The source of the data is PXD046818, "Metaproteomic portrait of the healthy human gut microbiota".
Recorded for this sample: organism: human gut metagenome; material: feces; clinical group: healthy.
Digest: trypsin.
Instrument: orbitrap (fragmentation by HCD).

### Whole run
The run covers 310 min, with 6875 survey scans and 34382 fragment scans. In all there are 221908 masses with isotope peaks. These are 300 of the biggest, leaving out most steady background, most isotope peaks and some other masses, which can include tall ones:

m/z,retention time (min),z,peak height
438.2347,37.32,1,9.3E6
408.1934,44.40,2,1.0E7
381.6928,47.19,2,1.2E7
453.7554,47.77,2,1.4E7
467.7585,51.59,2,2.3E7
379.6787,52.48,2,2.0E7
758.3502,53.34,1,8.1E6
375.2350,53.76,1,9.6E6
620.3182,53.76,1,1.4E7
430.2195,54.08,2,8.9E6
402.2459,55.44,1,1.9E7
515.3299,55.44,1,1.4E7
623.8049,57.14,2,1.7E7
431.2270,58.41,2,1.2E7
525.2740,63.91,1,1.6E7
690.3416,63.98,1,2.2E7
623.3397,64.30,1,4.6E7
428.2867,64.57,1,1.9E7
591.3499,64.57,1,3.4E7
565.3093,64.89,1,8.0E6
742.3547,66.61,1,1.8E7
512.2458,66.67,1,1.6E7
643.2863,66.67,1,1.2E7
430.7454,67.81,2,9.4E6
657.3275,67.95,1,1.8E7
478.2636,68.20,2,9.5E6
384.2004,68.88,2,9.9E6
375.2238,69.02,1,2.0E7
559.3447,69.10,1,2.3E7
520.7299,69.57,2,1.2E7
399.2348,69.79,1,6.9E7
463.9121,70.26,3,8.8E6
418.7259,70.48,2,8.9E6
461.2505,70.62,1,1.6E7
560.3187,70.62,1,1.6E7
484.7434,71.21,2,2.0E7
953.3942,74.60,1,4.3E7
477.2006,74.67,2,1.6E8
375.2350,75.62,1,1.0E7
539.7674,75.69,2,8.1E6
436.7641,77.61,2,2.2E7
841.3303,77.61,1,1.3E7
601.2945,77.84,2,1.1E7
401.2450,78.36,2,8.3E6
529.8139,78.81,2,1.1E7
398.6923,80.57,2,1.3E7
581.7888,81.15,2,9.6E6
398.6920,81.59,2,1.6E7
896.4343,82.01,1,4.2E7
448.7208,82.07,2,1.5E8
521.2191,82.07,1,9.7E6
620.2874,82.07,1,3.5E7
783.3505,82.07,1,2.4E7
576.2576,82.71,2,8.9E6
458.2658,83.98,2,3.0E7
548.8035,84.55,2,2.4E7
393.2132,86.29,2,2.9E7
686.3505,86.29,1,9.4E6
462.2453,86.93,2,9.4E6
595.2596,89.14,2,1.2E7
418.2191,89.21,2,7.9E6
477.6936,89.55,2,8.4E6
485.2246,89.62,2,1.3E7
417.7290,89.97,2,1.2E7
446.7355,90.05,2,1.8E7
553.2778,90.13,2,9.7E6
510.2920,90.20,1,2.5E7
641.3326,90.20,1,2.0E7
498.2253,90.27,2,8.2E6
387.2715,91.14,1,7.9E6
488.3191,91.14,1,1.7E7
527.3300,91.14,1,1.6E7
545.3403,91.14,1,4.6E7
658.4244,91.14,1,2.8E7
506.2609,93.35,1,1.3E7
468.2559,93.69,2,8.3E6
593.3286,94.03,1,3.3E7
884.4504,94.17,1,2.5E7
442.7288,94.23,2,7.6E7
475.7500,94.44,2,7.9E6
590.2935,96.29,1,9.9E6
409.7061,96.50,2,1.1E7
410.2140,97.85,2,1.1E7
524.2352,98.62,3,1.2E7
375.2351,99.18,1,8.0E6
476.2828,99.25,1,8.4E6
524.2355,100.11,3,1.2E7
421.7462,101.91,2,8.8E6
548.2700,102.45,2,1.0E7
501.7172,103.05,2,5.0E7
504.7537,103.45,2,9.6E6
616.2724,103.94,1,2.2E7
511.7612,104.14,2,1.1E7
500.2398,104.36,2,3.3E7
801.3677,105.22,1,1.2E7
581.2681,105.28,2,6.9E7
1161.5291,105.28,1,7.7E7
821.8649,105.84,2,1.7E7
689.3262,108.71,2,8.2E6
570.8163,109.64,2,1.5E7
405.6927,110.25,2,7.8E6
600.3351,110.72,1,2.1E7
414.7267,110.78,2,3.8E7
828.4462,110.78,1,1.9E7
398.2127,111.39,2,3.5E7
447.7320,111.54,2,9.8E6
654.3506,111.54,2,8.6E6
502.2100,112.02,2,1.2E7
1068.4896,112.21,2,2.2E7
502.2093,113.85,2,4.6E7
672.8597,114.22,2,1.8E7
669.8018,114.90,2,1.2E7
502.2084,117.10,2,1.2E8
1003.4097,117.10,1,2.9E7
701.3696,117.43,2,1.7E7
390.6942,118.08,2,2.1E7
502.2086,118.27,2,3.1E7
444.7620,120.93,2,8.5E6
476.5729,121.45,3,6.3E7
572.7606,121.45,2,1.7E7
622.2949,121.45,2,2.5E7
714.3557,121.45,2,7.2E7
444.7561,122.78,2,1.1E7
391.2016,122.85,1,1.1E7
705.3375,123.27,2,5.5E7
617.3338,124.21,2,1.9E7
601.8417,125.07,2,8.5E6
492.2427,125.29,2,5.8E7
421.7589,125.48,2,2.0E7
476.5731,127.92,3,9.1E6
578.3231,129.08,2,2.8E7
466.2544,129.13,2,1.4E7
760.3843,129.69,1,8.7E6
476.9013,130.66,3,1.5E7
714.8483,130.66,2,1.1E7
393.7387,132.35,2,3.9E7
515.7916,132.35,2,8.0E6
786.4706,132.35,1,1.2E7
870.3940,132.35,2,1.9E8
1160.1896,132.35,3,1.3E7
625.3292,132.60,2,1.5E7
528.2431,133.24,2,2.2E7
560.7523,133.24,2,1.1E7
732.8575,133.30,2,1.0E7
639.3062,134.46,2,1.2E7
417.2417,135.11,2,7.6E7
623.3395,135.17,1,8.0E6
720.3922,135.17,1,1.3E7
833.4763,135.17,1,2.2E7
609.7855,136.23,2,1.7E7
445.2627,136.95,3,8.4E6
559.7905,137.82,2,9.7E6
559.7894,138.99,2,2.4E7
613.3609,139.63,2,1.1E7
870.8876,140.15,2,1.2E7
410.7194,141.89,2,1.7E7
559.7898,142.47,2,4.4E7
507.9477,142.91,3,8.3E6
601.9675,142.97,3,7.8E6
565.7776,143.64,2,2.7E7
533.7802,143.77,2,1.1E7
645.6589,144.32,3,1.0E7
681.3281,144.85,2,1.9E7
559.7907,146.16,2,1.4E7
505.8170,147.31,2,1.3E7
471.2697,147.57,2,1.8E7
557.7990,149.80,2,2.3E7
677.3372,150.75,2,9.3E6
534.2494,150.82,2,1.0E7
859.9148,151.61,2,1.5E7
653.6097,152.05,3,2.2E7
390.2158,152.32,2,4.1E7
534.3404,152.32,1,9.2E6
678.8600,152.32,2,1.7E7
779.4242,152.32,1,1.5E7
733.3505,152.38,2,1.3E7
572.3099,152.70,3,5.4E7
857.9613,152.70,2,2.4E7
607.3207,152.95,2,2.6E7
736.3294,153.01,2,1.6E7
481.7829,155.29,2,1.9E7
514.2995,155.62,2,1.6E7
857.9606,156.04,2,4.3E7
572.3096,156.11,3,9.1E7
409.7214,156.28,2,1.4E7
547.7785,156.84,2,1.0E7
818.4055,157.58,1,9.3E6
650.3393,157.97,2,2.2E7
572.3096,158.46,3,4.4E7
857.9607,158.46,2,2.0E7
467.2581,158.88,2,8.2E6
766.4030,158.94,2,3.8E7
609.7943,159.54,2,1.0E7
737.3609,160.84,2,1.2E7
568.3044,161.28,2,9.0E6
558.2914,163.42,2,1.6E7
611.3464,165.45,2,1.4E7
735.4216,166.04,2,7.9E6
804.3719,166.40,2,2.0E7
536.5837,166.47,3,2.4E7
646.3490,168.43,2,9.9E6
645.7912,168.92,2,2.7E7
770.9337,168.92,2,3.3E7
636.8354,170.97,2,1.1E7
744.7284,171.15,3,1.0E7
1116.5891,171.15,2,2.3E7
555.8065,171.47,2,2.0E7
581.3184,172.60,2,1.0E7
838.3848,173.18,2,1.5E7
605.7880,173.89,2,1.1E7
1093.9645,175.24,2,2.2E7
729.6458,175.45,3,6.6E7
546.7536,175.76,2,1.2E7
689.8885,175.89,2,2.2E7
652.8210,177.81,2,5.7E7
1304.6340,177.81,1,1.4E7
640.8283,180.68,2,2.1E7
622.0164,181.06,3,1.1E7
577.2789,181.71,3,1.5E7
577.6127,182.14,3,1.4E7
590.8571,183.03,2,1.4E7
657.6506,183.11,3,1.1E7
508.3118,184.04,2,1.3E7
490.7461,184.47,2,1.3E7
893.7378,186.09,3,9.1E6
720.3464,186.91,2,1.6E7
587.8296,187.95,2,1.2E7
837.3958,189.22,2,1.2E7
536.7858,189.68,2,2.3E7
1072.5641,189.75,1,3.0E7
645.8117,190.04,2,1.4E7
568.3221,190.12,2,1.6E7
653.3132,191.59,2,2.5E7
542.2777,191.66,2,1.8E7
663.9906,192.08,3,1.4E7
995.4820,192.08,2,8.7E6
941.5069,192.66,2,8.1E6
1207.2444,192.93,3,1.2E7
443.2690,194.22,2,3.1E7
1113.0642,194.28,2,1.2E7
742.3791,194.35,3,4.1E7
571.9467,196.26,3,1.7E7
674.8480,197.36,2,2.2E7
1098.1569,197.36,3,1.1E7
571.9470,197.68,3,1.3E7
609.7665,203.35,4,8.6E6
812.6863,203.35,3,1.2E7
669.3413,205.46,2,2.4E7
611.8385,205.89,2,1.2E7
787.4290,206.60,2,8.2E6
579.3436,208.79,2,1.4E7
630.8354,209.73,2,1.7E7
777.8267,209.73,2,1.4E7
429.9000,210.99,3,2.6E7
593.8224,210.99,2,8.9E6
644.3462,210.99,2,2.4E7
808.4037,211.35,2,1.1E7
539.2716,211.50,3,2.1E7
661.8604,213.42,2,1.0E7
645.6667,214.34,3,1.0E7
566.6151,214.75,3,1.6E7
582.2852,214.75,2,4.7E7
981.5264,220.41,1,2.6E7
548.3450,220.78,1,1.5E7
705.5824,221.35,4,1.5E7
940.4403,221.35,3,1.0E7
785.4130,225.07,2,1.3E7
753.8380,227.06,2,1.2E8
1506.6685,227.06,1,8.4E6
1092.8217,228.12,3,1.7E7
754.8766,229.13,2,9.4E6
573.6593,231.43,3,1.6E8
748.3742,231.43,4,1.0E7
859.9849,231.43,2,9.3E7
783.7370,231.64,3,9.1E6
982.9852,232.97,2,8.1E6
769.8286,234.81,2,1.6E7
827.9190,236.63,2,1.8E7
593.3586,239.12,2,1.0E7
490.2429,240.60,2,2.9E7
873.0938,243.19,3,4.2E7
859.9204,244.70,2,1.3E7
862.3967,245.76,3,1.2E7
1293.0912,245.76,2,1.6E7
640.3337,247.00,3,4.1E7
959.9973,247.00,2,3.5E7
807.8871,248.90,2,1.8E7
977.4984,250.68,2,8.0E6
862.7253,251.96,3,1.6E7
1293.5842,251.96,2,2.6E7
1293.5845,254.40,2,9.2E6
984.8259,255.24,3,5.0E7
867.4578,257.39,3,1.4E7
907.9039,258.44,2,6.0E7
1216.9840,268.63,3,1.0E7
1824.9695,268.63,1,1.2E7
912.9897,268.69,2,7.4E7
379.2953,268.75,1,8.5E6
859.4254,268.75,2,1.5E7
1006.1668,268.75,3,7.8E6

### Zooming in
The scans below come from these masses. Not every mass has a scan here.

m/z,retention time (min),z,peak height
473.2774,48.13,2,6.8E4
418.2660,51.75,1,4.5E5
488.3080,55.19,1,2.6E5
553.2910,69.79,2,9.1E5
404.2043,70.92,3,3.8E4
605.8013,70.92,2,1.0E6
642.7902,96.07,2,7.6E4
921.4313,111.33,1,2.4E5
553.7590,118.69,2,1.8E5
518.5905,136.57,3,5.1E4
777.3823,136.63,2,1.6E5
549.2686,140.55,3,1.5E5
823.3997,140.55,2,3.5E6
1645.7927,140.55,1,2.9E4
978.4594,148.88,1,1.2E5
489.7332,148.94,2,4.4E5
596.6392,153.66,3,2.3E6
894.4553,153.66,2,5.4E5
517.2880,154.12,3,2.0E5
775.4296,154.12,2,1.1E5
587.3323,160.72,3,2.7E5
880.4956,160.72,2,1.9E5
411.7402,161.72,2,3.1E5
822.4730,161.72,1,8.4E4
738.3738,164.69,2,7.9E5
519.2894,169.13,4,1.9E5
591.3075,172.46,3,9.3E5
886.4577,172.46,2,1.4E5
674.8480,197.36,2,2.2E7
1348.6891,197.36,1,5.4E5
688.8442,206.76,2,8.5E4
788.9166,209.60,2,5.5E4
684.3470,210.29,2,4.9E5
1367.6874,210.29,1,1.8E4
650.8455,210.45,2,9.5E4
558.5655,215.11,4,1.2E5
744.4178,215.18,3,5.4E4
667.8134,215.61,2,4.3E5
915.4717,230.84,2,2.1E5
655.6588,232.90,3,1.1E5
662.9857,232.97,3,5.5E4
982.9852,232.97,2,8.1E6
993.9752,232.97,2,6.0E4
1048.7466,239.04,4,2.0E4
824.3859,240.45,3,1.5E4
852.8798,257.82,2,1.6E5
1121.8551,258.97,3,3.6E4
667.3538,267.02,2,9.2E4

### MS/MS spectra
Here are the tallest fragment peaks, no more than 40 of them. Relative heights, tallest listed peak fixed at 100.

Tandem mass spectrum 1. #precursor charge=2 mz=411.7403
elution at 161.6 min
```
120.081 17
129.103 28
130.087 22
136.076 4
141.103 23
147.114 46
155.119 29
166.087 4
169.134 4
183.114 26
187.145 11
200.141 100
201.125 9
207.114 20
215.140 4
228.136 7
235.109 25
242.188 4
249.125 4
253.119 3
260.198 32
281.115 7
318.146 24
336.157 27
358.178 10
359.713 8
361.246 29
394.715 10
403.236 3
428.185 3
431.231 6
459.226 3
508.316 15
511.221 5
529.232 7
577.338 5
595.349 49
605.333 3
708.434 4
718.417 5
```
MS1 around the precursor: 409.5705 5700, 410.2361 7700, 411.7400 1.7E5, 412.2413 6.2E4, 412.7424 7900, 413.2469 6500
Marked peaks:
* 147.11 = y1
* 260.20 = y2
* 361.25 = y3
* 508.32 = y4
* 595.35 = y5
* 708.43 = y6
* 228.14 = b2
* 129.10 = y1-H2O
* 130.09 = y1-NH3
* 242.19 = y2-H2O
* 577.34 = y5-H2O
* 200.14 = a2
* 183.11 = internal-IS-H2O
* 187.15 = internal-TL-CO
* 201.13 = internal-IS
* 207.11 = internal-SF-CO
* 215.14 = internal-TL
* 235.11 = internal-SF
* 249.13 = internal-FT
* 318.15 = internal-SFT-H2O
* 336.16 = internal-SFT
* 120.08 = immonium F
What it could be:
* NISFTLK [confident]

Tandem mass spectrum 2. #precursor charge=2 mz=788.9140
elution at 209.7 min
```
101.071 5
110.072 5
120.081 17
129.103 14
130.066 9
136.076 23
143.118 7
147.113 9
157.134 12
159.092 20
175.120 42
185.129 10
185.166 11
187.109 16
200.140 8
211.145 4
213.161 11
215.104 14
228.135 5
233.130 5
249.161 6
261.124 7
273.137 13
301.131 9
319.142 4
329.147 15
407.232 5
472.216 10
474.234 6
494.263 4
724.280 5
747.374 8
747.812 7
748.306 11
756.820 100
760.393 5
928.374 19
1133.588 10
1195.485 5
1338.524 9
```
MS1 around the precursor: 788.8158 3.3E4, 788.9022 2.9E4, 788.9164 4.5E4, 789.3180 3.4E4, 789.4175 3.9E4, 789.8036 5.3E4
Marked peaks:
* 147.11 = y1
* 407.23 = y3
* 494.26 = y4
* 185.13 = b2
* 129.10 = y1-H2O
* 157.13 = a2
* 136.08 = immonium Y
What it could be:
* ALESAAALLNESPYK [probable]

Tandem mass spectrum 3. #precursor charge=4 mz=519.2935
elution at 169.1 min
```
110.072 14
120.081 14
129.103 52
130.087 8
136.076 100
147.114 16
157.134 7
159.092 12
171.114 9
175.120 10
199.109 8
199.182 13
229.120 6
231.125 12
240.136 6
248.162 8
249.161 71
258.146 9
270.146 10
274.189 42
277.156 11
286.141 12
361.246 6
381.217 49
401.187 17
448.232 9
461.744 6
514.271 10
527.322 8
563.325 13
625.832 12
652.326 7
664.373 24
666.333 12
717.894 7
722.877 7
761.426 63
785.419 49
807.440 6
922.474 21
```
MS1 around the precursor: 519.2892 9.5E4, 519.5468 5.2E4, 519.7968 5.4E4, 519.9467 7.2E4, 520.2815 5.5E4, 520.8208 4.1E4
Marked peaks:
* 175.12 = y1
* 274.19 = y2
* 785.42 = y7
* 922.47 = y8
* 461.74 = y8++
* 625.83 = y11++
* 717.89 = y13++
* 527.32 = b5
* 199.11 = b4-NH3++
* 286.14 = internal-DGL
* 110.07 = immonium H
What it could be:
* LKDGLLAIAEKHPEIGDVR [probable]

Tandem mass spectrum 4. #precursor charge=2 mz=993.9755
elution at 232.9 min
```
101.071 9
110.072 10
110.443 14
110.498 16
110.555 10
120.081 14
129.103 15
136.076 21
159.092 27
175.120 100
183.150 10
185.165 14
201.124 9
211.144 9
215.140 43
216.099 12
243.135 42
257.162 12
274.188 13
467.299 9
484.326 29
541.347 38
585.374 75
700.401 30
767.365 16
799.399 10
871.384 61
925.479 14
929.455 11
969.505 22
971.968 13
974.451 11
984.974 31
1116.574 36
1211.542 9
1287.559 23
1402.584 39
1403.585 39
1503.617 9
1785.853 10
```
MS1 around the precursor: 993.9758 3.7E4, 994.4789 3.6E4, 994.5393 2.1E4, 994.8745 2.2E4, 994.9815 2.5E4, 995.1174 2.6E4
Marked peaks:
* 175.12 = y1
* 274.19 = y2
* 484.33 = y4
* 585.37 = y5
* 700.40 = y6
* 969.51 = y9
* 1116.57 = y10
* 929.46 = y16++
* 243.14 = b2
* 871.38 = b7
* 1287.56 = b11
* 1402.58 = b12
* 257.16 = y2-NH3
* 467.30 = y4-NH3
* 215.14 = a2
* 984.97 = precursor-H2O++
* 183.15 = internal-PI-CO
* 201.12 = internal-LS
* 211.14 = internal-PI
* 216.10 = internal-SQ
* 101.07 = immonium Q
* 120.08 = immonium F
* 136.08 = immonium Y
* 1403.59 = b12 13C
What it could be:
* ELLSQYDFPGDDTPIVR + a sodium ion in place of a proton (+21.982 Da) (site open) [probable]

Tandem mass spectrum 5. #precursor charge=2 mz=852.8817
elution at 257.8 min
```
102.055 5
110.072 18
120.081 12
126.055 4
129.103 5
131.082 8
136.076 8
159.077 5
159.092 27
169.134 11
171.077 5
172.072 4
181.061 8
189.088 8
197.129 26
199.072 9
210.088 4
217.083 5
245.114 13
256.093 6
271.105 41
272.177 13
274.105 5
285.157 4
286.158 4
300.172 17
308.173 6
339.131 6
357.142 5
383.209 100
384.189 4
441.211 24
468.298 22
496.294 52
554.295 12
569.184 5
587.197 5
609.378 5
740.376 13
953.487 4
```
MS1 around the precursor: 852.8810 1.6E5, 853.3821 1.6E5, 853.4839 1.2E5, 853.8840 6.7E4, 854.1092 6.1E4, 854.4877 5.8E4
Marked peaks:
* 271.11 = y2
* 384.19 = y3
* 441.21 = y4
* 554.30 = y5
* 740.38 = y6
* 953.49 = y8
* 217.08 = b2
* 274.11 = b3
* 199.07 = b2-H2O
* 256.09 = b3-H2O
* 357.14 = b4-H2O
* 587.20 = b6-H2O
* 102.06 = a1
* 189.09 = a2
* 308.17 = internal-GLH
* 110.07 = immonium H
* 120.08 = immonium F
* 159.09 = immonium W
What it could be:
* ESGTDDFNVWIGLHD [confident]

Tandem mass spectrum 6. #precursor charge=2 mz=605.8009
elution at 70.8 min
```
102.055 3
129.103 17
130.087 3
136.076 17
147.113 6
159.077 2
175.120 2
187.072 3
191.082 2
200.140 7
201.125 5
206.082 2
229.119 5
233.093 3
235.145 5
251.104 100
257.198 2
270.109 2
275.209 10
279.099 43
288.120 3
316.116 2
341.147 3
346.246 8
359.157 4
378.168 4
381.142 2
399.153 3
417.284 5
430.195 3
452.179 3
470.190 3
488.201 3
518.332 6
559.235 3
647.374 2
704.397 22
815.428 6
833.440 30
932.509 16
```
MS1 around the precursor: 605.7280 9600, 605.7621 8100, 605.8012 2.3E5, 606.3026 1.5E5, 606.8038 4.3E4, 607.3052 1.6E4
Marked peaks:
* 147.11 = y1
* 275.21 = y2
* 346.25 = y3
* 417.28 = y4
* 518.33 = y5
* 647.37 = y6
* 704.40 = y7
* 833.44 = y8
* 932.51 = y9
* 279.10 = b2
* 378.17 = b3
* 129.10 = y1-H2O
* 130.09 = y1-NH3
* 257.20 = y2-H2O
* 815.43 = y8-H2O
* 251.10 = a2
* 159.08 = internal-EG-CO
* 187.07 = internal-EG
* 200.14 = internal-AK
* 201.13 = internal-VE-CO
* 229.12 = internal-VE
* 270.11 = internal-GET-H2O
* 288.12 = internal-GET
* 316.12 = internal-EGE
* 359.16 = internal-GETA
* 102.06 = immonium E
* 136.08 = immonium Y
What it could be:
* DYVEGETAAKK [confident]

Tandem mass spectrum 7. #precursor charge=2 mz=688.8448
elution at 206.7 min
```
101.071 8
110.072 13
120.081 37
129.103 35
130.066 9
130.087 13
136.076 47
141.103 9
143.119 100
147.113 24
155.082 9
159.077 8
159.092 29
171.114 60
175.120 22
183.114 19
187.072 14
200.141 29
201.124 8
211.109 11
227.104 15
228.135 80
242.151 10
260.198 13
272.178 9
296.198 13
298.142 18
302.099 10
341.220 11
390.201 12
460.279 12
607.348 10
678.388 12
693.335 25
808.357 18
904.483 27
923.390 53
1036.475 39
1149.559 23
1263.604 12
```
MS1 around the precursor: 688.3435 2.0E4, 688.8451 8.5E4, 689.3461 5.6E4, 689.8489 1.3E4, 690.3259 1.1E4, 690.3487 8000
Marked peaks:
* 175.12 = y1
* 693.34 = y5
* 808.36 = y6
* 923.39 = y7
* 1036.48 = y8
* 1149.56 = y9
* 1263.60 = y10
* 228.14 = b2
* 341.22 = b3
* 211.11 = b2-NH3
* 200.14 = a2
* 101.07 = immonium Q
* 120.08 = immonium F
What it could be:
* INLLDDNQFT[+27.9949]R [probable]

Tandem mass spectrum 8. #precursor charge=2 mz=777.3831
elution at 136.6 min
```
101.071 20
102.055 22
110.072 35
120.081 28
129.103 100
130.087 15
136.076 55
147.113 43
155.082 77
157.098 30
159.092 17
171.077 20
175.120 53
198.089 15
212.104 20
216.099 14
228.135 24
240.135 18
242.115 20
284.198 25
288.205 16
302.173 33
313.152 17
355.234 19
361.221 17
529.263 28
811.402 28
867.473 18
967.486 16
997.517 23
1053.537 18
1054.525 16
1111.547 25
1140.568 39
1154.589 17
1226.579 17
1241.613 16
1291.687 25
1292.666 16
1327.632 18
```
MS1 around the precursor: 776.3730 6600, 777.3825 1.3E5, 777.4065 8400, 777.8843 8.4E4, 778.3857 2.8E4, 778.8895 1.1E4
Marked peaks:
* 175.12 = y1
* 288.21 = y2
* 867.47 = y7
* 1053.54 = y9
* 1154.59 = y10
* 1241.61 = y11
* 242.12 = b3
* 313.15 = b4
* 157.10 = a2
* 198.09 = internal-SGA-H2O
* 216.10 = internal-SGA
* 102.06 = immonium E
* 110.07 = immonium H
What it could be:
* PSGASTGEHEALELR [confident]

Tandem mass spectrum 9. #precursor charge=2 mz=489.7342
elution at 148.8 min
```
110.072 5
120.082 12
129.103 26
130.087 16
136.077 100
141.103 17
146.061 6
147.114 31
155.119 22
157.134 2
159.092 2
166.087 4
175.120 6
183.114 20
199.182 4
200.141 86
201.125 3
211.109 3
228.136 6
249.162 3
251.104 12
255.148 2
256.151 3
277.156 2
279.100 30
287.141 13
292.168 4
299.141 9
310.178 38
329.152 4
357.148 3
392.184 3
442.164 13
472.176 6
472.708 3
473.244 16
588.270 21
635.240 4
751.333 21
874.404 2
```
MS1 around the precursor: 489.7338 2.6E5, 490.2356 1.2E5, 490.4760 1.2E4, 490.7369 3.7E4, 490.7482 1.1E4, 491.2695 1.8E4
Marked peaks:
* 147.11 = y1
* 310.18 = y2
* 473.24 = y3
* 588.27 = y4
* 751.33 = y5
* 228.14 = b2
* 129.10 = y1-H2O
* 130.09 = y1-NH3
* 292.17 = y2-H2O
* 211.11 = b2-NH3
* 200.14 = a2
* 249.16 = internal-IY-CO
* 251.10 = internal-YD-CO
* 277.16 = internal-IY
* 279.10 = internal-YD
* 392.18 = internal-IYD
* 442.16 = internal-YDY
* 136.08 = immonium Y
What it could be:
* NIYDYYK [confident]

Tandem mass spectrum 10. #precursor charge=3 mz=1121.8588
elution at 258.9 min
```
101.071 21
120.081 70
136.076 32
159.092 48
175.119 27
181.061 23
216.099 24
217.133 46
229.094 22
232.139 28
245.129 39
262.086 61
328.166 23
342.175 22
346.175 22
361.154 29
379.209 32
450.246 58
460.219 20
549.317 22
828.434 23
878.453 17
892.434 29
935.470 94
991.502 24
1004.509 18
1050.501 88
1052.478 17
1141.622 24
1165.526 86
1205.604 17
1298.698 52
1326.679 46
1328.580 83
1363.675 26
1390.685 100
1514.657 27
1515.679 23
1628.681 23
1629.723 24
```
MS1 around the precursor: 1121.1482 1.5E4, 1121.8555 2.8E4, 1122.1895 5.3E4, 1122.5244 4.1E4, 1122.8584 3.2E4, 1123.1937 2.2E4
Marked peaks:
* 175.12 = y1
* 232.14 = y2
* 379.21 = y3
* 450.25 = y4
* 549.32 = y5
* 878.45 = y8
* 935.47 = y9
* 1050.50 = y10
* 1165.53 = y11
* 1328.58 = y12
* 1514.66 = y13
* 1628.68 = y14
* 262.09 = b2
* 361.15 = b3
* 216.10 = internal-TN
* 217.13 = internal-PF-CO
* 245.13 = internal-PF
* 328.17 = internal-PFT-H2O
* 342.18 = internal-NQV
* 346.18 = internal-PFT
* 460.22 = internal-PFTN
* 101.07 = immonium Q
* 120.08 = immonium F
* 136.08 = immonium Y
* 159.09 = immonium W
What it could be:
* NM[+15.9949]VNFRNVVDGQPFTNWYDN[+0.9840]GSNQVAFGR [probable]

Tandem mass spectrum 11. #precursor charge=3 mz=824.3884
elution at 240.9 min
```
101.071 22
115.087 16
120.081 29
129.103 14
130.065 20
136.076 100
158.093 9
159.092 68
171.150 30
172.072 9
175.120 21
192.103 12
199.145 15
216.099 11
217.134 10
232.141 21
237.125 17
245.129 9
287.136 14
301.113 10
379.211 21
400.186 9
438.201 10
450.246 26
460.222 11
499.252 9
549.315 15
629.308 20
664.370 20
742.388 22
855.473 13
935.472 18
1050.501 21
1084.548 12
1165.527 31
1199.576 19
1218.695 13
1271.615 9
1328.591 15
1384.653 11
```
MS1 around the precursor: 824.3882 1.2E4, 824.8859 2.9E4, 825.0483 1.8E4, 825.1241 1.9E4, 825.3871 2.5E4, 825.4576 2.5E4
Relative to scan 10, this peptide measures about 892.41 Da lighter. Shared peaks include that scan's y1, y2, y3, y4, y5 and y9.
Marked peaks:
* 175.12 = y1
* 232.14 = y2
* 379.21 = y3
* 450.25 = y4
* 549.32 = y5
* 935.47 = y9
* 199.15 = b2
* 499.25 = b5
* 158.09 = y1-NH3
* 171.15 = a2
* 172.07 = internal-NG
* 216.10 = internal-TN
* 217.13 = internal-PF-CO
* 245.13 = internal-PF
* 301.11 = internal-DGQ
* 400.19 = internal-VDGQ
* 460.22 = internal-PFTN
* 101.07 = immonium Q
* 120.08 = immonium F
* 136.08 = immonium Y
* 159.09 = immonium W
What it could be:
* VVDGQPFTNWYDNGSNQVAFGR [probable]

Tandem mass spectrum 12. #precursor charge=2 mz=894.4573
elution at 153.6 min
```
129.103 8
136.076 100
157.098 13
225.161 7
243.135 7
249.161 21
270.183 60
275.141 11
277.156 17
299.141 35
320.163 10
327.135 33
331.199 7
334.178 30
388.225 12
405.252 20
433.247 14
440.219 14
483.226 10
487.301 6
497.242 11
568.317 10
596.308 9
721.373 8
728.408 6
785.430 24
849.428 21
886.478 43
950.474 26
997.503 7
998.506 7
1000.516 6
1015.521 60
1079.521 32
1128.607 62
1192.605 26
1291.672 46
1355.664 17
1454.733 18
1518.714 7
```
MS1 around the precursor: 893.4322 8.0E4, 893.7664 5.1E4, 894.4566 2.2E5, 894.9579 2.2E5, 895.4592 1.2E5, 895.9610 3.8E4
Marked peaks:
* 331.20 = y3
* 487.30 = y4
* 721.37 = y6
* 849.43 = y8
* 950.47 = y9
* 1079.52 = y10
* 1192.61 = y11
* 1355.66 = y12
* 157.10 = b2
* 270.18 = b3
* 433.25 = b4
* 596.31 = b5
* 728.41 = y7-CH4SO
* 785.43 = y8-CH4SO
* 886.48 = y9-CH4SO
* 1015.52 = y10-CH4SO
* 1128.61 = y11-CH4SO
* 1291.67 = y12-CH4SO
* 1454.73 = y13-CH4SO
* 129.10 = a2
* 405.25 = a4
* 568.32 = a5
* 243.14 = internal-LE
* 249.16 = internal-IY-CO
* 277.16 = internal-IY
* 299.14 = internal-YY-CO
* 327.14 = internal-YY
* 334.18 = internal-GIY
* 440.22 = internal-IYY
* 497.24 = internal-GIYY
* 136.08 = immonium Y
What it could be:
* VGIYYLETGASM[+15.9949]RPSK [confident]

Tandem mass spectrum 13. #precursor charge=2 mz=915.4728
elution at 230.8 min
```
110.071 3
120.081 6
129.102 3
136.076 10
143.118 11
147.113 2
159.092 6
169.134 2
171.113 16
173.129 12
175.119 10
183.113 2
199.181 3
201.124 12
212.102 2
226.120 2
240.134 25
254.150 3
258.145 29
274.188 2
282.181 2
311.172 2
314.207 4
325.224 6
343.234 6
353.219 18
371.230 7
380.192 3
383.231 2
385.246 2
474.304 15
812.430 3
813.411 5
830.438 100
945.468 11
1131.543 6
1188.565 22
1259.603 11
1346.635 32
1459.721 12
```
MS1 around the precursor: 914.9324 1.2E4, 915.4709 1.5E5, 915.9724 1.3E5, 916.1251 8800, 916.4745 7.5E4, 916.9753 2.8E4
Marked peaks:
* 175.12 = y1
* 274.19 = y2
* 474.30 = y4
* 830.44 = y8
* 945.47 = y9
* 1131.54 = y10
* 1188.57 = y11
* 1259.60 = y12
* 1346.64 = y13
* 1459.72 = y14
* 171.11 = b2
* 258.15 = b3
* 371.23 = b4
* 812.43 = y8-H2O
* 813.41 = y8-NH3
* 240.13 = b3-H2O
* 353.22 = b4-H2O
* 143.12 = a2
* 343.23 = a4
* 173.13 = internal-SI-CO
* 183.11 = internal-SI-H2O
* 201.12 = internal-SI
* 314.21 = internal-SII
* 385.25 = internal-IISA
* 159.09 = immonium W
What it could be:
* AVSIISAGWDPGSDSIVR [confident]

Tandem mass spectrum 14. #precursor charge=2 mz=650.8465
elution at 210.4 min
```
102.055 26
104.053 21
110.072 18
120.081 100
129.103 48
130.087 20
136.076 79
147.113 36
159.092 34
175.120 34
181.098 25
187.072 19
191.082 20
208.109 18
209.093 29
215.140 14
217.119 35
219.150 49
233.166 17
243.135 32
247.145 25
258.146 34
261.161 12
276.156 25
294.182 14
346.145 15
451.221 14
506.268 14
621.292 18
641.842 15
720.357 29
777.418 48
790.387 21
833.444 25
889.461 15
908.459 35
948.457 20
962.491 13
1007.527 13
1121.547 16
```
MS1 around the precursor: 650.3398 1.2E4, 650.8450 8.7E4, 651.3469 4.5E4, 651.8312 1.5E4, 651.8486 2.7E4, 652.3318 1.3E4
Marked peaks:
* 147.11 = y1
* 276.16 = y2
* 506.27 = y4
* 621.29 = y5
* 720.36 = y6
* 833.44 = y7
* 962.49 = y8
* 129.10 = y1-H2O
* 130.09 = y1-NH3
* 258.15 = y2-H2O
* 208.11 = b2-H2O
* 209.09 = b2-NH3
* 451.22 = b4-NH3
* 777.42 = b7-H2O
* 908.46 = b8-H2O
* 1007.53 = b9-H2O
* 641.84 = precursor-H2O++
* 346.15 = internal-VDM
* 102.06 = immonium E
* 104.05 = immonium M
What it could be:
* QPLELVDMVEK [confident]

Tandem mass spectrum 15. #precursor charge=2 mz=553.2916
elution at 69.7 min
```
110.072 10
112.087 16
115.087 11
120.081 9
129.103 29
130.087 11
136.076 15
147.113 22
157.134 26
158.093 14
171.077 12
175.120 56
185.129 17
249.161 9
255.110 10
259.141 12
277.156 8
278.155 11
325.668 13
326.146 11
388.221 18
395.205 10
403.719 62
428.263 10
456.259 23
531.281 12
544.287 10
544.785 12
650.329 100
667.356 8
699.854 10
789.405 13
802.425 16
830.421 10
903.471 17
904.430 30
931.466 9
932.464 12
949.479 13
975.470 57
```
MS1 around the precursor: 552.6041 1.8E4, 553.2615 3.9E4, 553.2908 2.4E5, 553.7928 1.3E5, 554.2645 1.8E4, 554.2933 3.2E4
Marked peaks:
* 175.12 = y1
* 650.33 = y6
* 325.67 = y6++
* 403.72 = y7++
* 185.13 = b2
* 456.26 = b4
* 667.36 = b7
* 830.42 = b8
* 931.47 = b9
* 158.09 = y1-NH3
* 259.14 = y2-NH3
* 789.41 = y7-NH3
* 395.21 = y7-NH3++
* 904.43 = y8-NH3
* 975.47 = y9-NH3
* 157.13 = a2
* 428.26 = a4
* 802.43 = a8
* 903.47 = a9
* 544.29 = precursor-H2O++
* 544.79 = precursor-NH3++
* 112.09 = immonium R-NH3
* 136.08 = immonium Y
What it could be:
* IADRPGGYTR [confident]

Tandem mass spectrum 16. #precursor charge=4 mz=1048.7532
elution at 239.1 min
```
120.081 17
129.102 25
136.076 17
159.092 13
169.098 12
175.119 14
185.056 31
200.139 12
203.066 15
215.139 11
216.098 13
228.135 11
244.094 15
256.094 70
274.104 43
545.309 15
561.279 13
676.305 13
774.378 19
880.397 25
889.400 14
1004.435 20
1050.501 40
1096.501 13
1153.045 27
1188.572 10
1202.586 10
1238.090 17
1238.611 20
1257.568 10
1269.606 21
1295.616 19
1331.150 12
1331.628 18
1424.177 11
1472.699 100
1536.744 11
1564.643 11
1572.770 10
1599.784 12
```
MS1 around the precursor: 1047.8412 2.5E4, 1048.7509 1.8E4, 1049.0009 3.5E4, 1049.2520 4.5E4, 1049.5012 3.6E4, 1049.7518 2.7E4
Marked peaks:
* 175.12 = y1
* 545.31 = y4
* 774.38 = y6
* 889.40 = y7
* 1004.44 = y8
* 1096.50 = y20++
* 1153.05 = y21++
* 1202.59 = y22++
* 1238.09 = y23++
* 1295.62 = y24++
* 1331.15 = y25++
* 1424.18 = y26++
* 1472.70 = y27++
* 1536.74 = y28++
* 203.07 = b2
* 274.10 = b3
* 185.06 = b2-H2O
* 256.09 = b3-H2O
* 200.14 = internal-AK
* 216.10 = internal-NT
* 228.14 = internal-IN
* 244.09 = internal-NE
* 120.08 = immonium F
* 159.09 = immonium W
What it could be:
* DSAINEGFNTAKPWADAVISNRPFAGNTGSVDDNDEIQR [probable]

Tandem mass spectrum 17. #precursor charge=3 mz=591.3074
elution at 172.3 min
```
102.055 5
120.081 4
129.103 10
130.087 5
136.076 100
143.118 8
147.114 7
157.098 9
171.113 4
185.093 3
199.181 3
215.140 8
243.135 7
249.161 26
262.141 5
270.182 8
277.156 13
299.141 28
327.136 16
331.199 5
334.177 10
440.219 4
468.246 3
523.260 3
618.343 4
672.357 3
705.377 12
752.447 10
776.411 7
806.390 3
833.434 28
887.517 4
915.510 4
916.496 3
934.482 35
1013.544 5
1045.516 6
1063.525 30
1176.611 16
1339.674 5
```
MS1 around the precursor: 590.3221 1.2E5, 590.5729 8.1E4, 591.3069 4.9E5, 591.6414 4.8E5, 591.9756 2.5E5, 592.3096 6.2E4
Relative to scan 12, the neutral mass is about 16.00 Da lighter. Shared peaks include that scan's b2, b3 and y3. Moved by the same mass: scan 12's y6 to 705.38, y8 to 833.43, y9 to 934.48, y10 to 1063.53, y11 to 1176.61.
Marked peaks:
* 147.11 = y1
* 331.20 = y3
* 618.34 = y5
* 705.38 = y6
* 776.41 = y7
* 833.43 = y8
* 934.48 = y9
* 1063.53 = y10
* 1176.61 = y11
* 1339.67 = y12
* 157.10 = b2
* 270.18 = b3
* 130.09 = y1-NH3
* 1045.52 = y10-H2O
* 523.26 = y10-H2O++
* 129.10 = a2
* 143.12 = internal-GI-CO
* 171.11 = internal-GI
* 185.09 = internal-PS
* 215.14 = internal-LE-CO
* 243.14 = internal-LE
* 249.16 = internal-IY-CO
* 277.16 = internal-IY
* 299.14 = internal-YY-CO
* 327.14 = internal-YY
* 334.18 = internal-GIY
* 440.22 = internal-IYY
* 102.06 = immonium E
* 136.08 = immonium Y
What it could be:
* VGIYYLETGASMRPSK [confident]

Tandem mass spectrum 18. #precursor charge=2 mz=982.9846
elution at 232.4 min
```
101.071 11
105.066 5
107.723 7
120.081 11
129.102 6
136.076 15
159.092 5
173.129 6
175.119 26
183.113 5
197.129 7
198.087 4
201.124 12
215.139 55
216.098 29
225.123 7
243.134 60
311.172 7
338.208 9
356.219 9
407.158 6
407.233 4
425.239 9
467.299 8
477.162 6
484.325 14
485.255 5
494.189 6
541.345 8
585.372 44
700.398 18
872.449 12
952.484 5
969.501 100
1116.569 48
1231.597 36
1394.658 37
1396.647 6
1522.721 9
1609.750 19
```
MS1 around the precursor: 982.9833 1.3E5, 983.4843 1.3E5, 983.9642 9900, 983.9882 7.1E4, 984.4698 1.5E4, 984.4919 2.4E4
Relative to scan 4, this peptide measures about 21.98 Da lighter. Recurring here: that scan's b2, y1, y4, y5, y6, y9 and y10.
Marked peaks:
* 175.12 = y1
* 484.33 = y4
* 585.37 = y5
* 700.40 = y6
* 872.45 = y8
* 969.50 = y9
* 485.26 = y9++
* 1116.57 = y10
* 1231.60 = y11
* 1394.66 = y12
* 1522.72 = y13
* 1609.75 = y14
* 243.13 = b2
* 356.22 = b3
* 467.30 = y4-NH3
* 225.12 = b2-H2O
* 338.21 = b3-H2O
* 425.24 = b4-H2O
* 215.14 = a2
* 173.13 = internal-LS-CO
* 183.11 = internal-LS-H2O
* 198.09 = internal-SQ-H2O
* 201.12 = internal-LS
* 216.10 = internal-SQ
* 407.16 = internal-QYD
* 494.19 = internal-SQYD
* 101.07 = immonium Q
* 120.08 = immonium F
* 136.08 = immonium Y
What it could be:
* ELLSQYDFPGDDTPIVR [confident]

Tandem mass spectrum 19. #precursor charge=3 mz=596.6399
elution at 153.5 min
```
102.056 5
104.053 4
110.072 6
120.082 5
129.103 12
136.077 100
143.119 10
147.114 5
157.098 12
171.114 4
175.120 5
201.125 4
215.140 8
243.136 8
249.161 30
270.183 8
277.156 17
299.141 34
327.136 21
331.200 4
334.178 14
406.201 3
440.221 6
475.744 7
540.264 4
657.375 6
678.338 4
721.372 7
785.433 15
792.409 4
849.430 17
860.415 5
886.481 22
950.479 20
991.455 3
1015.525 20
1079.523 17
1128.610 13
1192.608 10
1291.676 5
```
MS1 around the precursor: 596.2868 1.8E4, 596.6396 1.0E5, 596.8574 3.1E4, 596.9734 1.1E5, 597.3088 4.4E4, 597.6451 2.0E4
The same neutral mass as scan 12, at another charge and at about the same time. The peaks in common include that scan's b2, b3, y3, y6, y8, y9, y10 and y11.
Marked peaks:
* 147.11 = y1
* 331.20 = y3
* 721.37 = y6
* 792.41 = y7
* 849.43 = y8
* 950.48 = y9
* 475.74 = y9++
* 1079.52 = y10
* 540.26 = y10++
* 1192.61 = y11
* 678.34 = y12++
* 157.10 = b2
* 270.18 = b3
* 657.38 = y6-CH4SO
* 785.43 = y8-CH4SO
* 886.48 = y9-CH4SO
* 1015.53 = y10-CH4SO
* 1128.61 = y11-CH4SO
* 1291.68 = y12-CH4SO
* 129.10 = a2
* 143.12 = internal-GI-CO
* 171.11 = internal-GI
* 215.14 = internal-LE-CO
* 243.14 = internal-LE
* 249.16 = internal-IY-CO
* 277.16 = internal-IY
* 299.14 = internal-YY-CO
* 327.14 = internal-YY
* 334.18 = internal-GIY
* 406.20 = internal-YLE
* 440.22 = internal-IYY
* 102.06 = immonium E
* 104.05 = immonium M
* 136.08 = immonium Y
What it could be:
* VGIYYLETGASM[+15.9949]RPSK [confident]

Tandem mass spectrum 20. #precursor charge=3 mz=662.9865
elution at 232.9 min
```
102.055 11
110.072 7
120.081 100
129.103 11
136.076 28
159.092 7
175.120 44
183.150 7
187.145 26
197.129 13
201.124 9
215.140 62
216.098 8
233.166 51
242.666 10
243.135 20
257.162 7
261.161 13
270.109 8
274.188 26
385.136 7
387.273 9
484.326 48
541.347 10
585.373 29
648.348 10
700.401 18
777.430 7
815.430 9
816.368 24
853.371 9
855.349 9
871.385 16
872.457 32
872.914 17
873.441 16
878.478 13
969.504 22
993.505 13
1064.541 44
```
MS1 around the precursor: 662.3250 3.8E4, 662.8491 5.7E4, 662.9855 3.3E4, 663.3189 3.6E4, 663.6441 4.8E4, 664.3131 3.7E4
The same neutral mass as scan 4, at another charge and at about the same time. Recurring here: that scan's b2, b7, y1, y2, y4, y5, y6 and y9.
Marked peaks:
* 175.12 = y1
* 274.19 = y2
* 387.27 = y3
* 484.33 = y4
* 242.67 = y4++
* 585.37 = y5
* 700.40 = y6
* 815.43 = y7
* 872.46 = y8
* 969.50 = y9
* 816.37 = y14++
* 872.91 = y15++
* 243.14 = b2
* 871.39 = b7
* 257.16 = y2-NH3
* 853.37 = b7-H2O
* 102.06 = a1
* 215.14 = a2
* 201.12 = internal-LS
* 216.10 = internal-SQ
* 270.11 = internal-PGD
* 385.14 = internal-PGDD
* 120.08 = immonium F
* 136.08 = immonium Y
What it could be:
* ELLSQYDFPGDDTPIVR and a sodium ion in place of a proton (+21.982 Da), position not fixed by the fragments [probable]

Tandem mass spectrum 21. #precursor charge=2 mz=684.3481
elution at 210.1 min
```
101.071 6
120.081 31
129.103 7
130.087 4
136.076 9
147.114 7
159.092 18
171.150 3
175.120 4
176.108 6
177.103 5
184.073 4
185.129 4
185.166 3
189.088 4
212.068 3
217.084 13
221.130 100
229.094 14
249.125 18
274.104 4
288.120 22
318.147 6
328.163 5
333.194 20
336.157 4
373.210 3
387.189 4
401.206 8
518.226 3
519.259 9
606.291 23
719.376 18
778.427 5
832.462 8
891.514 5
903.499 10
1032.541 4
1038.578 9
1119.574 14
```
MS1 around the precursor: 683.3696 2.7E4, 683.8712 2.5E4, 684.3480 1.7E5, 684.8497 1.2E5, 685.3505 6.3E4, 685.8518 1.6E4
Marked peaks:
* 147.11 = y1
* 333.19 = y2
* 519.26 = y4
* 606.29 = y5
* 719.38 = y6
* 832.46 = y7
* 903.50 = y8
* 1032.54 = y9
* 1119.57 = y10
* 249.13 = b2
* 336.16 = b3
* 129.10 = y1-H2O
* 130.09 = y1-NH3
* 318.15 = b3-H2O
* 518.23 = b5-H2O
* 221.13 = a2
* 185.13 = internal-AI
* 189.09 = internal-SE-CO
* 217.08 = internal-SE
* 274.10 = internal-SGE
* 288.12 = internal-SEA
* 387.19 = internal-ISGE
* 401.21 = internal-SEAI
* 120.08 = immonium F
* 159.09 = immonium W
What it could be:
* TFSEAIISGEWK [confident]

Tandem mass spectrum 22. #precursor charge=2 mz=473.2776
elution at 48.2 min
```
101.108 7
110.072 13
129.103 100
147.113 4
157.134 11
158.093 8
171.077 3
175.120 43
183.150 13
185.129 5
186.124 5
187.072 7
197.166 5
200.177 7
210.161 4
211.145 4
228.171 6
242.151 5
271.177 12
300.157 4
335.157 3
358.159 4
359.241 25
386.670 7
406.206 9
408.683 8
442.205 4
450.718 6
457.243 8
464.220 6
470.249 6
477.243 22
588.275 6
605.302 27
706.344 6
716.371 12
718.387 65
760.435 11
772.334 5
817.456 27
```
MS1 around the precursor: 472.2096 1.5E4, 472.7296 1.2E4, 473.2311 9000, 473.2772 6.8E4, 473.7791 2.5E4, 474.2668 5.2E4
Marked peaks:
* 175.12 = y1
* 406.21 = y4
* 477.24 = y5
* 605.30 = y6
* 718.39 = y7
* 817.46 = y8
* 228.17 = b2
* 158.09 = y1-NH3
* 588.28 = y6-NH3
* 210.16 = b2-H2O
* 211.15 = b2-NH3
* 101.11 = a1
* 200.18 = a2
* 242.15 = internal-LQ
What it could be:
* KVLQAGSSR [confident]

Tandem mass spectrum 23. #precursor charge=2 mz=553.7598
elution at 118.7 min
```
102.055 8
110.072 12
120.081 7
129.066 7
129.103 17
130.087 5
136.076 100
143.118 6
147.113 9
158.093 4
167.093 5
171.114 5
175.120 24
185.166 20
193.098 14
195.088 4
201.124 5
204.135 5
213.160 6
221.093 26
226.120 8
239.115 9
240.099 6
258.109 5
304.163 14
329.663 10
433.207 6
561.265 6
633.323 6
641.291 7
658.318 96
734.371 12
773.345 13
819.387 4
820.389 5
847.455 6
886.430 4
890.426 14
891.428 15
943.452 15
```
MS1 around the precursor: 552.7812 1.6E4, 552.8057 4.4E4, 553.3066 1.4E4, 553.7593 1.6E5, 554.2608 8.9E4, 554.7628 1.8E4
Marked peaks:
* 175.12 = y1
* 304.16 = y2
* 433.21 = y3
* 561.27 = y4
* 658.32 = y5
* 329.66 = y5++
* 773.35 = y6
* 886.43 = y7
* 943.45 = y8
* 221.09 = b2
* 158.09 = y1-NH3
* 641.29 = y5-NH3
* 193.10 = a2
* 143.12 = internal-GL-CO
* 171.11 = internal-GL
* 226.12 = internal-PQ
* 240.10 = internal-QE-H2O
* 258.11 = internal-QE
* 102.06 = immonium E
* 136.08 = immonium Y
What it could be:
* YGLDPQEER [confident]

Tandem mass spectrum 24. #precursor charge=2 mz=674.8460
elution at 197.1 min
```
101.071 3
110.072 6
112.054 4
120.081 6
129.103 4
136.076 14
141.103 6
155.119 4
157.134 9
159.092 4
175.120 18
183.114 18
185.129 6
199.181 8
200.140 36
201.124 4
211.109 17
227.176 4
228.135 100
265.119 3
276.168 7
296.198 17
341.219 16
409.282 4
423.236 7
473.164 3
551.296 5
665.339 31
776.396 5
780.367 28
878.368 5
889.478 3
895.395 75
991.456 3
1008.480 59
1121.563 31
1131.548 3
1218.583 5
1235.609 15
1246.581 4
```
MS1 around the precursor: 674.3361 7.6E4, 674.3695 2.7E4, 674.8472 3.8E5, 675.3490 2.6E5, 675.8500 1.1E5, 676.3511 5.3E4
Relative to scan 7, the neutral mass is about 28.00 Da lighter. Recurring here: scan 7's b2, b3 and y1. Moved by the same mass: scan 7's y5 to 665.34, y6 to 780.37, y7 to 895.40, y8 to 1008.48, y9 to 1121.56.
Marked peaks:
* 175.12 = y1
* 276.17 = y2
* 423.24 = y3
* 551.30 = y4
* 665.34 = y5
* 780.37 = y6
* 895.40 = y7
* 1008.48 = y8
* 1121.56 = y9
* 1235.61 = y10
* 228.14 = b2
* 341.22 = b3
* 878.37 = y7-NH3
* 991.46 = y8-NH3
* 1218.58 = y10-NH3
* 211.11 = b2-NH3
* 200.14 = a2
* 199.18 = internal-LL-CO
* 227.18 = internal-LL
* 473.16 = internal-DDNQ
* 101.07 = immonium Q
* 120.08 = immonium F
What it could be:
* INLLDDNQFTR [confident]

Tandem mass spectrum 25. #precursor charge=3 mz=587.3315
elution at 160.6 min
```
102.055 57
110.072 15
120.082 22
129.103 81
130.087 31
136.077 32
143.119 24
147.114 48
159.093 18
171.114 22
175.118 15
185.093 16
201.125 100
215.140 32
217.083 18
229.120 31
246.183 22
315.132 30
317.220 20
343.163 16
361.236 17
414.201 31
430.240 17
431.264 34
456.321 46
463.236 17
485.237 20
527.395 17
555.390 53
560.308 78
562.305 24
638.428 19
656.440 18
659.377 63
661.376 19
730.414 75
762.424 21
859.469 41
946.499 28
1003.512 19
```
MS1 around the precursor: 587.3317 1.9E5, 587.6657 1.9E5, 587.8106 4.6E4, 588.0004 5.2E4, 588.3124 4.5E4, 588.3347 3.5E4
Marked peaks:
* 147.11 = y1
* 246.18 = y2
* 317.22 = y3
* 431.26 = y4
* 560.31 = y5
* 659.38 = y6
* 730.41 = y7
* 946.50 = y9
* 1003.51 = y10
* 456.32 = b4
* 555.39 = b5
* 656.44 = b6
* 129.10 = y1-H2O
* 130.09 = y1-NH3
* 638.43 = b6-H2O
* 527.40 = a5
* 143.12 = internal-AV-CO
* 171.11 = internal-AV
* 201.13 = internal-VT
* 215.14 = internal-TL
* 217.08 = internal-SE
* 229.12 = internal-VE
* 315.13 = internal-ENA
* 343.16 = internal-VEN
* 414.20 = internal-AVEN
* 102.06 = immonium E
What it could be:
* KTLLVTTGSEAVENAVK [confident]

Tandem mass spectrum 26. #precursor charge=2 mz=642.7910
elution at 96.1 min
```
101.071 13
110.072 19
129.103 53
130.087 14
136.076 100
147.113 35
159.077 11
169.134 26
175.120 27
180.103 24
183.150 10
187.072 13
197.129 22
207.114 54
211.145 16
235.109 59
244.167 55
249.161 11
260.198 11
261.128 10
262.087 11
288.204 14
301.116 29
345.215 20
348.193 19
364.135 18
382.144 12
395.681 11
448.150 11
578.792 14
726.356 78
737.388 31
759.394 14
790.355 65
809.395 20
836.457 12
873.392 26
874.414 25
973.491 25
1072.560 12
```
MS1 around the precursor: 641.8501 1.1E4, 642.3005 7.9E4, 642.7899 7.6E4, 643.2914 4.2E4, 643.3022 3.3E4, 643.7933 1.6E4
Marked peaks:
* 175.12 = y1
* 790.36 = y6
* 395.68 = y6++
* 235.11 = b2
* 348.19 = b3
* 726.36 = y6-CH4SO
* 873.39 = y7-CH4SO
* 207.11 = a2
* 101.07 = immonium Q
* 136.08 = immonium Y
What it could be:
* AYIM[+15.9949]PEM[+15.9949]QNR [probable]

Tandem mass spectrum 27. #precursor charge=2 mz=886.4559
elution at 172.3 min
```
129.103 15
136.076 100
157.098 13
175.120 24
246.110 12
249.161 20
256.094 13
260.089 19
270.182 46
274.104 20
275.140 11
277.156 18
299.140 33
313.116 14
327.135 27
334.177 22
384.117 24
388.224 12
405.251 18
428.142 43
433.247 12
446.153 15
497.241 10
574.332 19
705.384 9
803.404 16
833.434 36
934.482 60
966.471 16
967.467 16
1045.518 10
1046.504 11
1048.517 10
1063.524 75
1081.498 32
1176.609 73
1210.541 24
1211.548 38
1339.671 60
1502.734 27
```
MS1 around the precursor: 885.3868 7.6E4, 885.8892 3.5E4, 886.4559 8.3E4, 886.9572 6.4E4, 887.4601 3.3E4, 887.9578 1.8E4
The same neutral mass as scan 17, at another charge and at about the same time. The peaks in common include that scan's b2, b3, y8, y9, y10, y11 and y12.
Marked peaks:
* 833.43 = y8
* 934.48 = y9
* 1063.52 = y10
* 1176.61 = y11
* 1339.67 = y12
* 1502.73 = y13
* 157.10 = b2
* 270.18 = b3
* 433.25 = b4
* 1045.52 = y10-H2O
* 1046.50 = y10-NH3
* 129.10 = a2
* 405.25 = a4
* 249.16 = internal-IY-CO
* 277.16 = internal-IY
* 299.14 = internal-YY-CO
* 327.14 = internal-YY
* 334.18 = internal-GIY
* 497.24 = internal-GIYY
* 136.08 = immonium Y
What it could be:
* VGIYYLETGASMRPSK [confident]

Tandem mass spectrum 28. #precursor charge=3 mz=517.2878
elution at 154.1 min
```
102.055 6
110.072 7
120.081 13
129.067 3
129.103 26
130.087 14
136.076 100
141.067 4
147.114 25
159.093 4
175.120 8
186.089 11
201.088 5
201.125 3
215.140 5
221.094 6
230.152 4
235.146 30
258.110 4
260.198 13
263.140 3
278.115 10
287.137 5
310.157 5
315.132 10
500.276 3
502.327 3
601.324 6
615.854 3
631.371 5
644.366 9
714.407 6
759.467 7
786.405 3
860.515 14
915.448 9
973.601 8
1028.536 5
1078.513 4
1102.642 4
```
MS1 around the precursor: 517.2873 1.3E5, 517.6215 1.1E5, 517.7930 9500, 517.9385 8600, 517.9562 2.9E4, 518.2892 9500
Marked peaks:
* 147.11 = y1
* 260.20 = y2
* 502.33 = y4
* 631.37 = y5
* 759.47 = y6
* 860.52 = y7
* 973.60 = y8
* 1102.64 = y9
* 615.85 = y11++
* 644.37 = y12++
* 263.14 = b2
* 129.10 = y1-H2O
* 130.09 = y1-NH3
* 235.15 = a2
* 129.07 = internal-GA
* 186.09 = internal-GGA
* 201.09 = internal-AE
* 215.14 = internal-LT
* 221.09 = internal-YG
* 230.15 = internal-TK
* 258.11 = internal-GAE
* 278.12 = internal-YGG
* 315.13 = internal-GGAE
* 500.28 = internal-KEEI
* 102.06 = immonium E
* 136.08 = immonium Y
What it could be:
* VYGGAELTKEEILK [confident]

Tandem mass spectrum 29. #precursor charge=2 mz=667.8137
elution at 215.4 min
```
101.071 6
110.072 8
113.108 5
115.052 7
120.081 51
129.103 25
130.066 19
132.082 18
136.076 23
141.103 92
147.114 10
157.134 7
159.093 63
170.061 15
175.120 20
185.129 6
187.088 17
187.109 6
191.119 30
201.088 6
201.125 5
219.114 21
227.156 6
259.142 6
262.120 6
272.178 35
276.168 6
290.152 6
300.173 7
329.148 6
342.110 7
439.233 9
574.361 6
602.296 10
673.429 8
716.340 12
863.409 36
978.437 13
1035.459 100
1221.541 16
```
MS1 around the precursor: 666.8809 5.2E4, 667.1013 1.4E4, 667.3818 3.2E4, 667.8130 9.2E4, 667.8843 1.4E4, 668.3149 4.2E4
Marked peaks:
* 175.12 = y1
* 276.17 = y2
* 439.23 = y3
* 602.30 = y4
* 716.34 = y5
* 863.41 = y6
* 978.44 = y7
* 1035.46 = y8
* 1221.54 = y9
* 300.17 = b2
* 259.14 = y2-NH3
* 272.18 = a2
* 262.12 = internal-FN
* 120.08 = immonium F
* 136.08 = immonium Y
* 159.09 = immonium W
What it could be:
* LWGDFNYYTR [confident]

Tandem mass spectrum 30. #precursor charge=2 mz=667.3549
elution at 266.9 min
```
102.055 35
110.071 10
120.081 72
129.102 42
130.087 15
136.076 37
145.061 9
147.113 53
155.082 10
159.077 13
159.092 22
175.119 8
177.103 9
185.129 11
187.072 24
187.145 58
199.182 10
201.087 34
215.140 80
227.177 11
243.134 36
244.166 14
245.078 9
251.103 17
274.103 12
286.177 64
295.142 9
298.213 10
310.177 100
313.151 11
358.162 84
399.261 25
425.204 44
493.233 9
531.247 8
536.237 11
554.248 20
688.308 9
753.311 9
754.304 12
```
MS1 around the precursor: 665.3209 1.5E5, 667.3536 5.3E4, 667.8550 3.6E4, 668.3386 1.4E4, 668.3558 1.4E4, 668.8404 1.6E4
Marked peaks:
* 531.25 = y6
* 215.14 = b2
* 286.18 = b3
* 399.26 = b4
* 201.09 = y2-H2O
* 187.15 = a2
* 274.10 = internal-SGE
* 298.21 = internal-LAL
* 313.15 = internal-SGPA
* 102.06 = immonium E
* 120.08 = immonium F
What it could be:
* TLALLFSGPASGEA [likely]

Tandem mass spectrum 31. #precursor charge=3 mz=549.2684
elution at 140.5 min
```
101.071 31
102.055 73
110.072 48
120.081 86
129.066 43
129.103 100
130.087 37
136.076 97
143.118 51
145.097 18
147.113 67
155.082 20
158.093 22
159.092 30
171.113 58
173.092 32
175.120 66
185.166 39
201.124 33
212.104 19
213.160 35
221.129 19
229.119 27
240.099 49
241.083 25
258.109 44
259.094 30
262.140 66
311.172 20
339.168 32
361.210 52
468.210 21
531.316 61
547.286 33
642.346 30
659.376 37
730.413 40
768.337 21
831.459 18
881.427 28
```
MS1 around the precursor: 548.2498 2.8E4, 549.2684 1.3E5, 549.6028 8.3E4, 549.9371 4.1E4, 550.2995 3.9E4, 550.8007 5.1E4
Marked peaks:
* 147.11 = y1
* 262.14 = y2
* 361.21 = y3
* 531.32 = y5
* 659.38 = y6
* 730.41 = y7
* 831.46 = y8
* 258.11 = b2
* 129.10 = y1-H2O
* 130.09 = y1-NH3
* 642.35 = y6-NH3
* 240.10 = b2-H2O
* 241.08 = b2-NH3
* 339.17 = b3-H2O
* 468.21 = b4-H2O
* 102.06 = a1
* 101.07 = immonium Q
What it could be:
* EQVEEEATAQGIVDK [confident]

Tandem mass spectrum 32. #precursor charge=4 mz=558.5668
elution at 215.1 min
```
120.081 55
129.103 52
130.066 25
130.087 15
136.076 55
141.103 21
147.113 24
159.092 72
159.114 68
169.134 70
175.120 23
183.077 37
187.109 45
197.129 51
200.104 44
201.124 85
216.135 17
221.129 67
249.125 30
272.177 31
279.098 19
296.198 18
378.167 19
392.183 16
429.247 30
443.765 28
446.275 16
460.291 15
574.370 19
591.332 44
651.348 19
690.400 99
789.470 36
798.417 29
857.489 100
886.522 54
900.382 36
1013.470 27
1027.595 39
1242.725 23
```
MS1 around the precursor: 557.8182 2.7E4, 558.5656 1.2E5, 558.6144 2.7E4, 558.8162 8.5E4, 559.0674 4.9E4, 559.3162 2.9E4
Marked peaks:
* 175.12 = y1
* 446.28 = y4
* 574.37 = y5
* 857.49 = y8
* 429.25 = y8++
* 1027.60 = y10
* 1242.73 = y12
* 200.10 = b2
* 183.08 = b2-NH3
* 378.17 = internal-VDY
* 392.18 = internal-DYL
* 136.08 = immonium Y
What it could be:
* AQSVVDYLISKGIPADKISAR [probable]

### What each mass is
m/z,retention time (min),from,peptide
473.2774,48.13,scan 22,KVLQAGSSR
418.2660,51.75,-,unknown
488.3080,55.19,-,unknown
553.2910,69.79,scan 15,IADRPGGYTR
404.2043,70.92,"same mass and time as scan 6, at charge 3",DYVEGETAAKK
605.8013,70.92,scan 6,DYVEGETAAKK
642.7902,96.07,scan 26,AYIM[+15.9949]PEM[+15.9949]QNR
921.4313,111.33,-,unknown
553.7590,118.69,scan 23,YGLDPQEER
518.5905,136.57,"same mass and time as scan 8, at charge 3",PSGASTGEHEALELR
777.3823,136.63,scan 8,PSGASTGEHEALELR
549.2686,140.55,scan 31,EQVEEEATAQGIVDK
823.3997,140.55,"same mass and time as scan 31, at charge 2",EQVEEEATAQGIVDK
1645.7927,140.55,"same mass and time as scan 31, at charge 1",EQVEEEATAQGIVDK
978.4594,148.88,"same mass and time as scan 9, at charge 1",NIYDYYK
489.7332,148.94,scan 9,NIYDYYK
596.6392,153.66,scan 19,VGIYYLETGASM[+15.9949]RPSK
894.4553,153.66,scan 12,VGIYYLETGASM[+15.9949]RPSK
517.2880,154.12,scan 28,VYGGAELTKEEILK
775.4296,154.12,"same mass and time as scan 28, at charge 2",VYGGAELTKEEILK
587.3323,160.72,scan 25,KTLLVTTGSEAVENAVK
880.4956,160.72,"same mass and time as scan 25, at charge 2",KTLLVTTGSEAVENAVK
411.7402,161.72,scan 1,NISFTLK
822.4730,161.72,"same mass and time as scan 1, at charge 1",NISFTLK
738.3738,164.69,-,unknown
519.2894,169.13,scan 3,LKDGLLAIAEKHPEIGDVR
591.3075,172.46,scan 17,VGIYYLETGASMRPSK
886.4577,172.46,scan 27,VGIYYLETGASMRPSK
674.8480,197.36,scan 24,INLLDDNQFTR
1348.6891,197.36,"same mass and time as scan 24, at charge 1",INLLDDNQFTR
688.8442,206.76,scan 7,INLLDDNQFT[+27.9949]R
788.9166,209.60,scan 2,ALESAAALLNESPYK
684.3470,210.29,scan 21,TFSEAIISGEWK
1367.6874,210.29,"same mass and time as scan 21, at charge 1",TFSEAIISGEWK
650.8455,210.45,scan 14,QPLELVDMVEK
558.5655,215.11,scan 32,AQSVVDYLISKGIPADKISAR
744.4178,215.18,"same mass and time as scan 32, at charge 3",AQSVVDYLISKGIPADKISAR
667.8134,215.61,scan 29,LWGDFNYYTR
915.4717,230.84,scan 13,AVSIISAGWDPGSDSIVR
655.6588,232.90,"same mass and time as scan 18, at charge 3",ELLSQYDFPGDDTPIVR
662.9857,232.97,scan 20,ELLSQYDFPGDDTPIVR + a sodium ion in place of a proton (+21.982 Da) (site open)
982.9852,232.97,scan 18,ELLSQYDFPGDDTPIVR
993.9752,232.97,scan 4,ELLSQYDFPGDDTPIVR + a sodium ion in place of a proton (+21.982 Da) (site open)
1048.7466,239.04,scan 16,DSAINEGFNTAKPWADAVISNRPFAGNTGSVDDNDEIQR
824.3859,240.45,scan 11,VVDGQPFTNWYDNGSNQVAFGR
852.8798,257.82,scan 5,ESGTDDFNVWIGLHD
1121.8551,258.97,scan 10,NM[+15.9949]VNFRNVVDGQPFTNWYDN[+0.9840]GSNQVAFGR
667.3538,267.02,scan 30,TLALLFSGPASGEA (uncertain)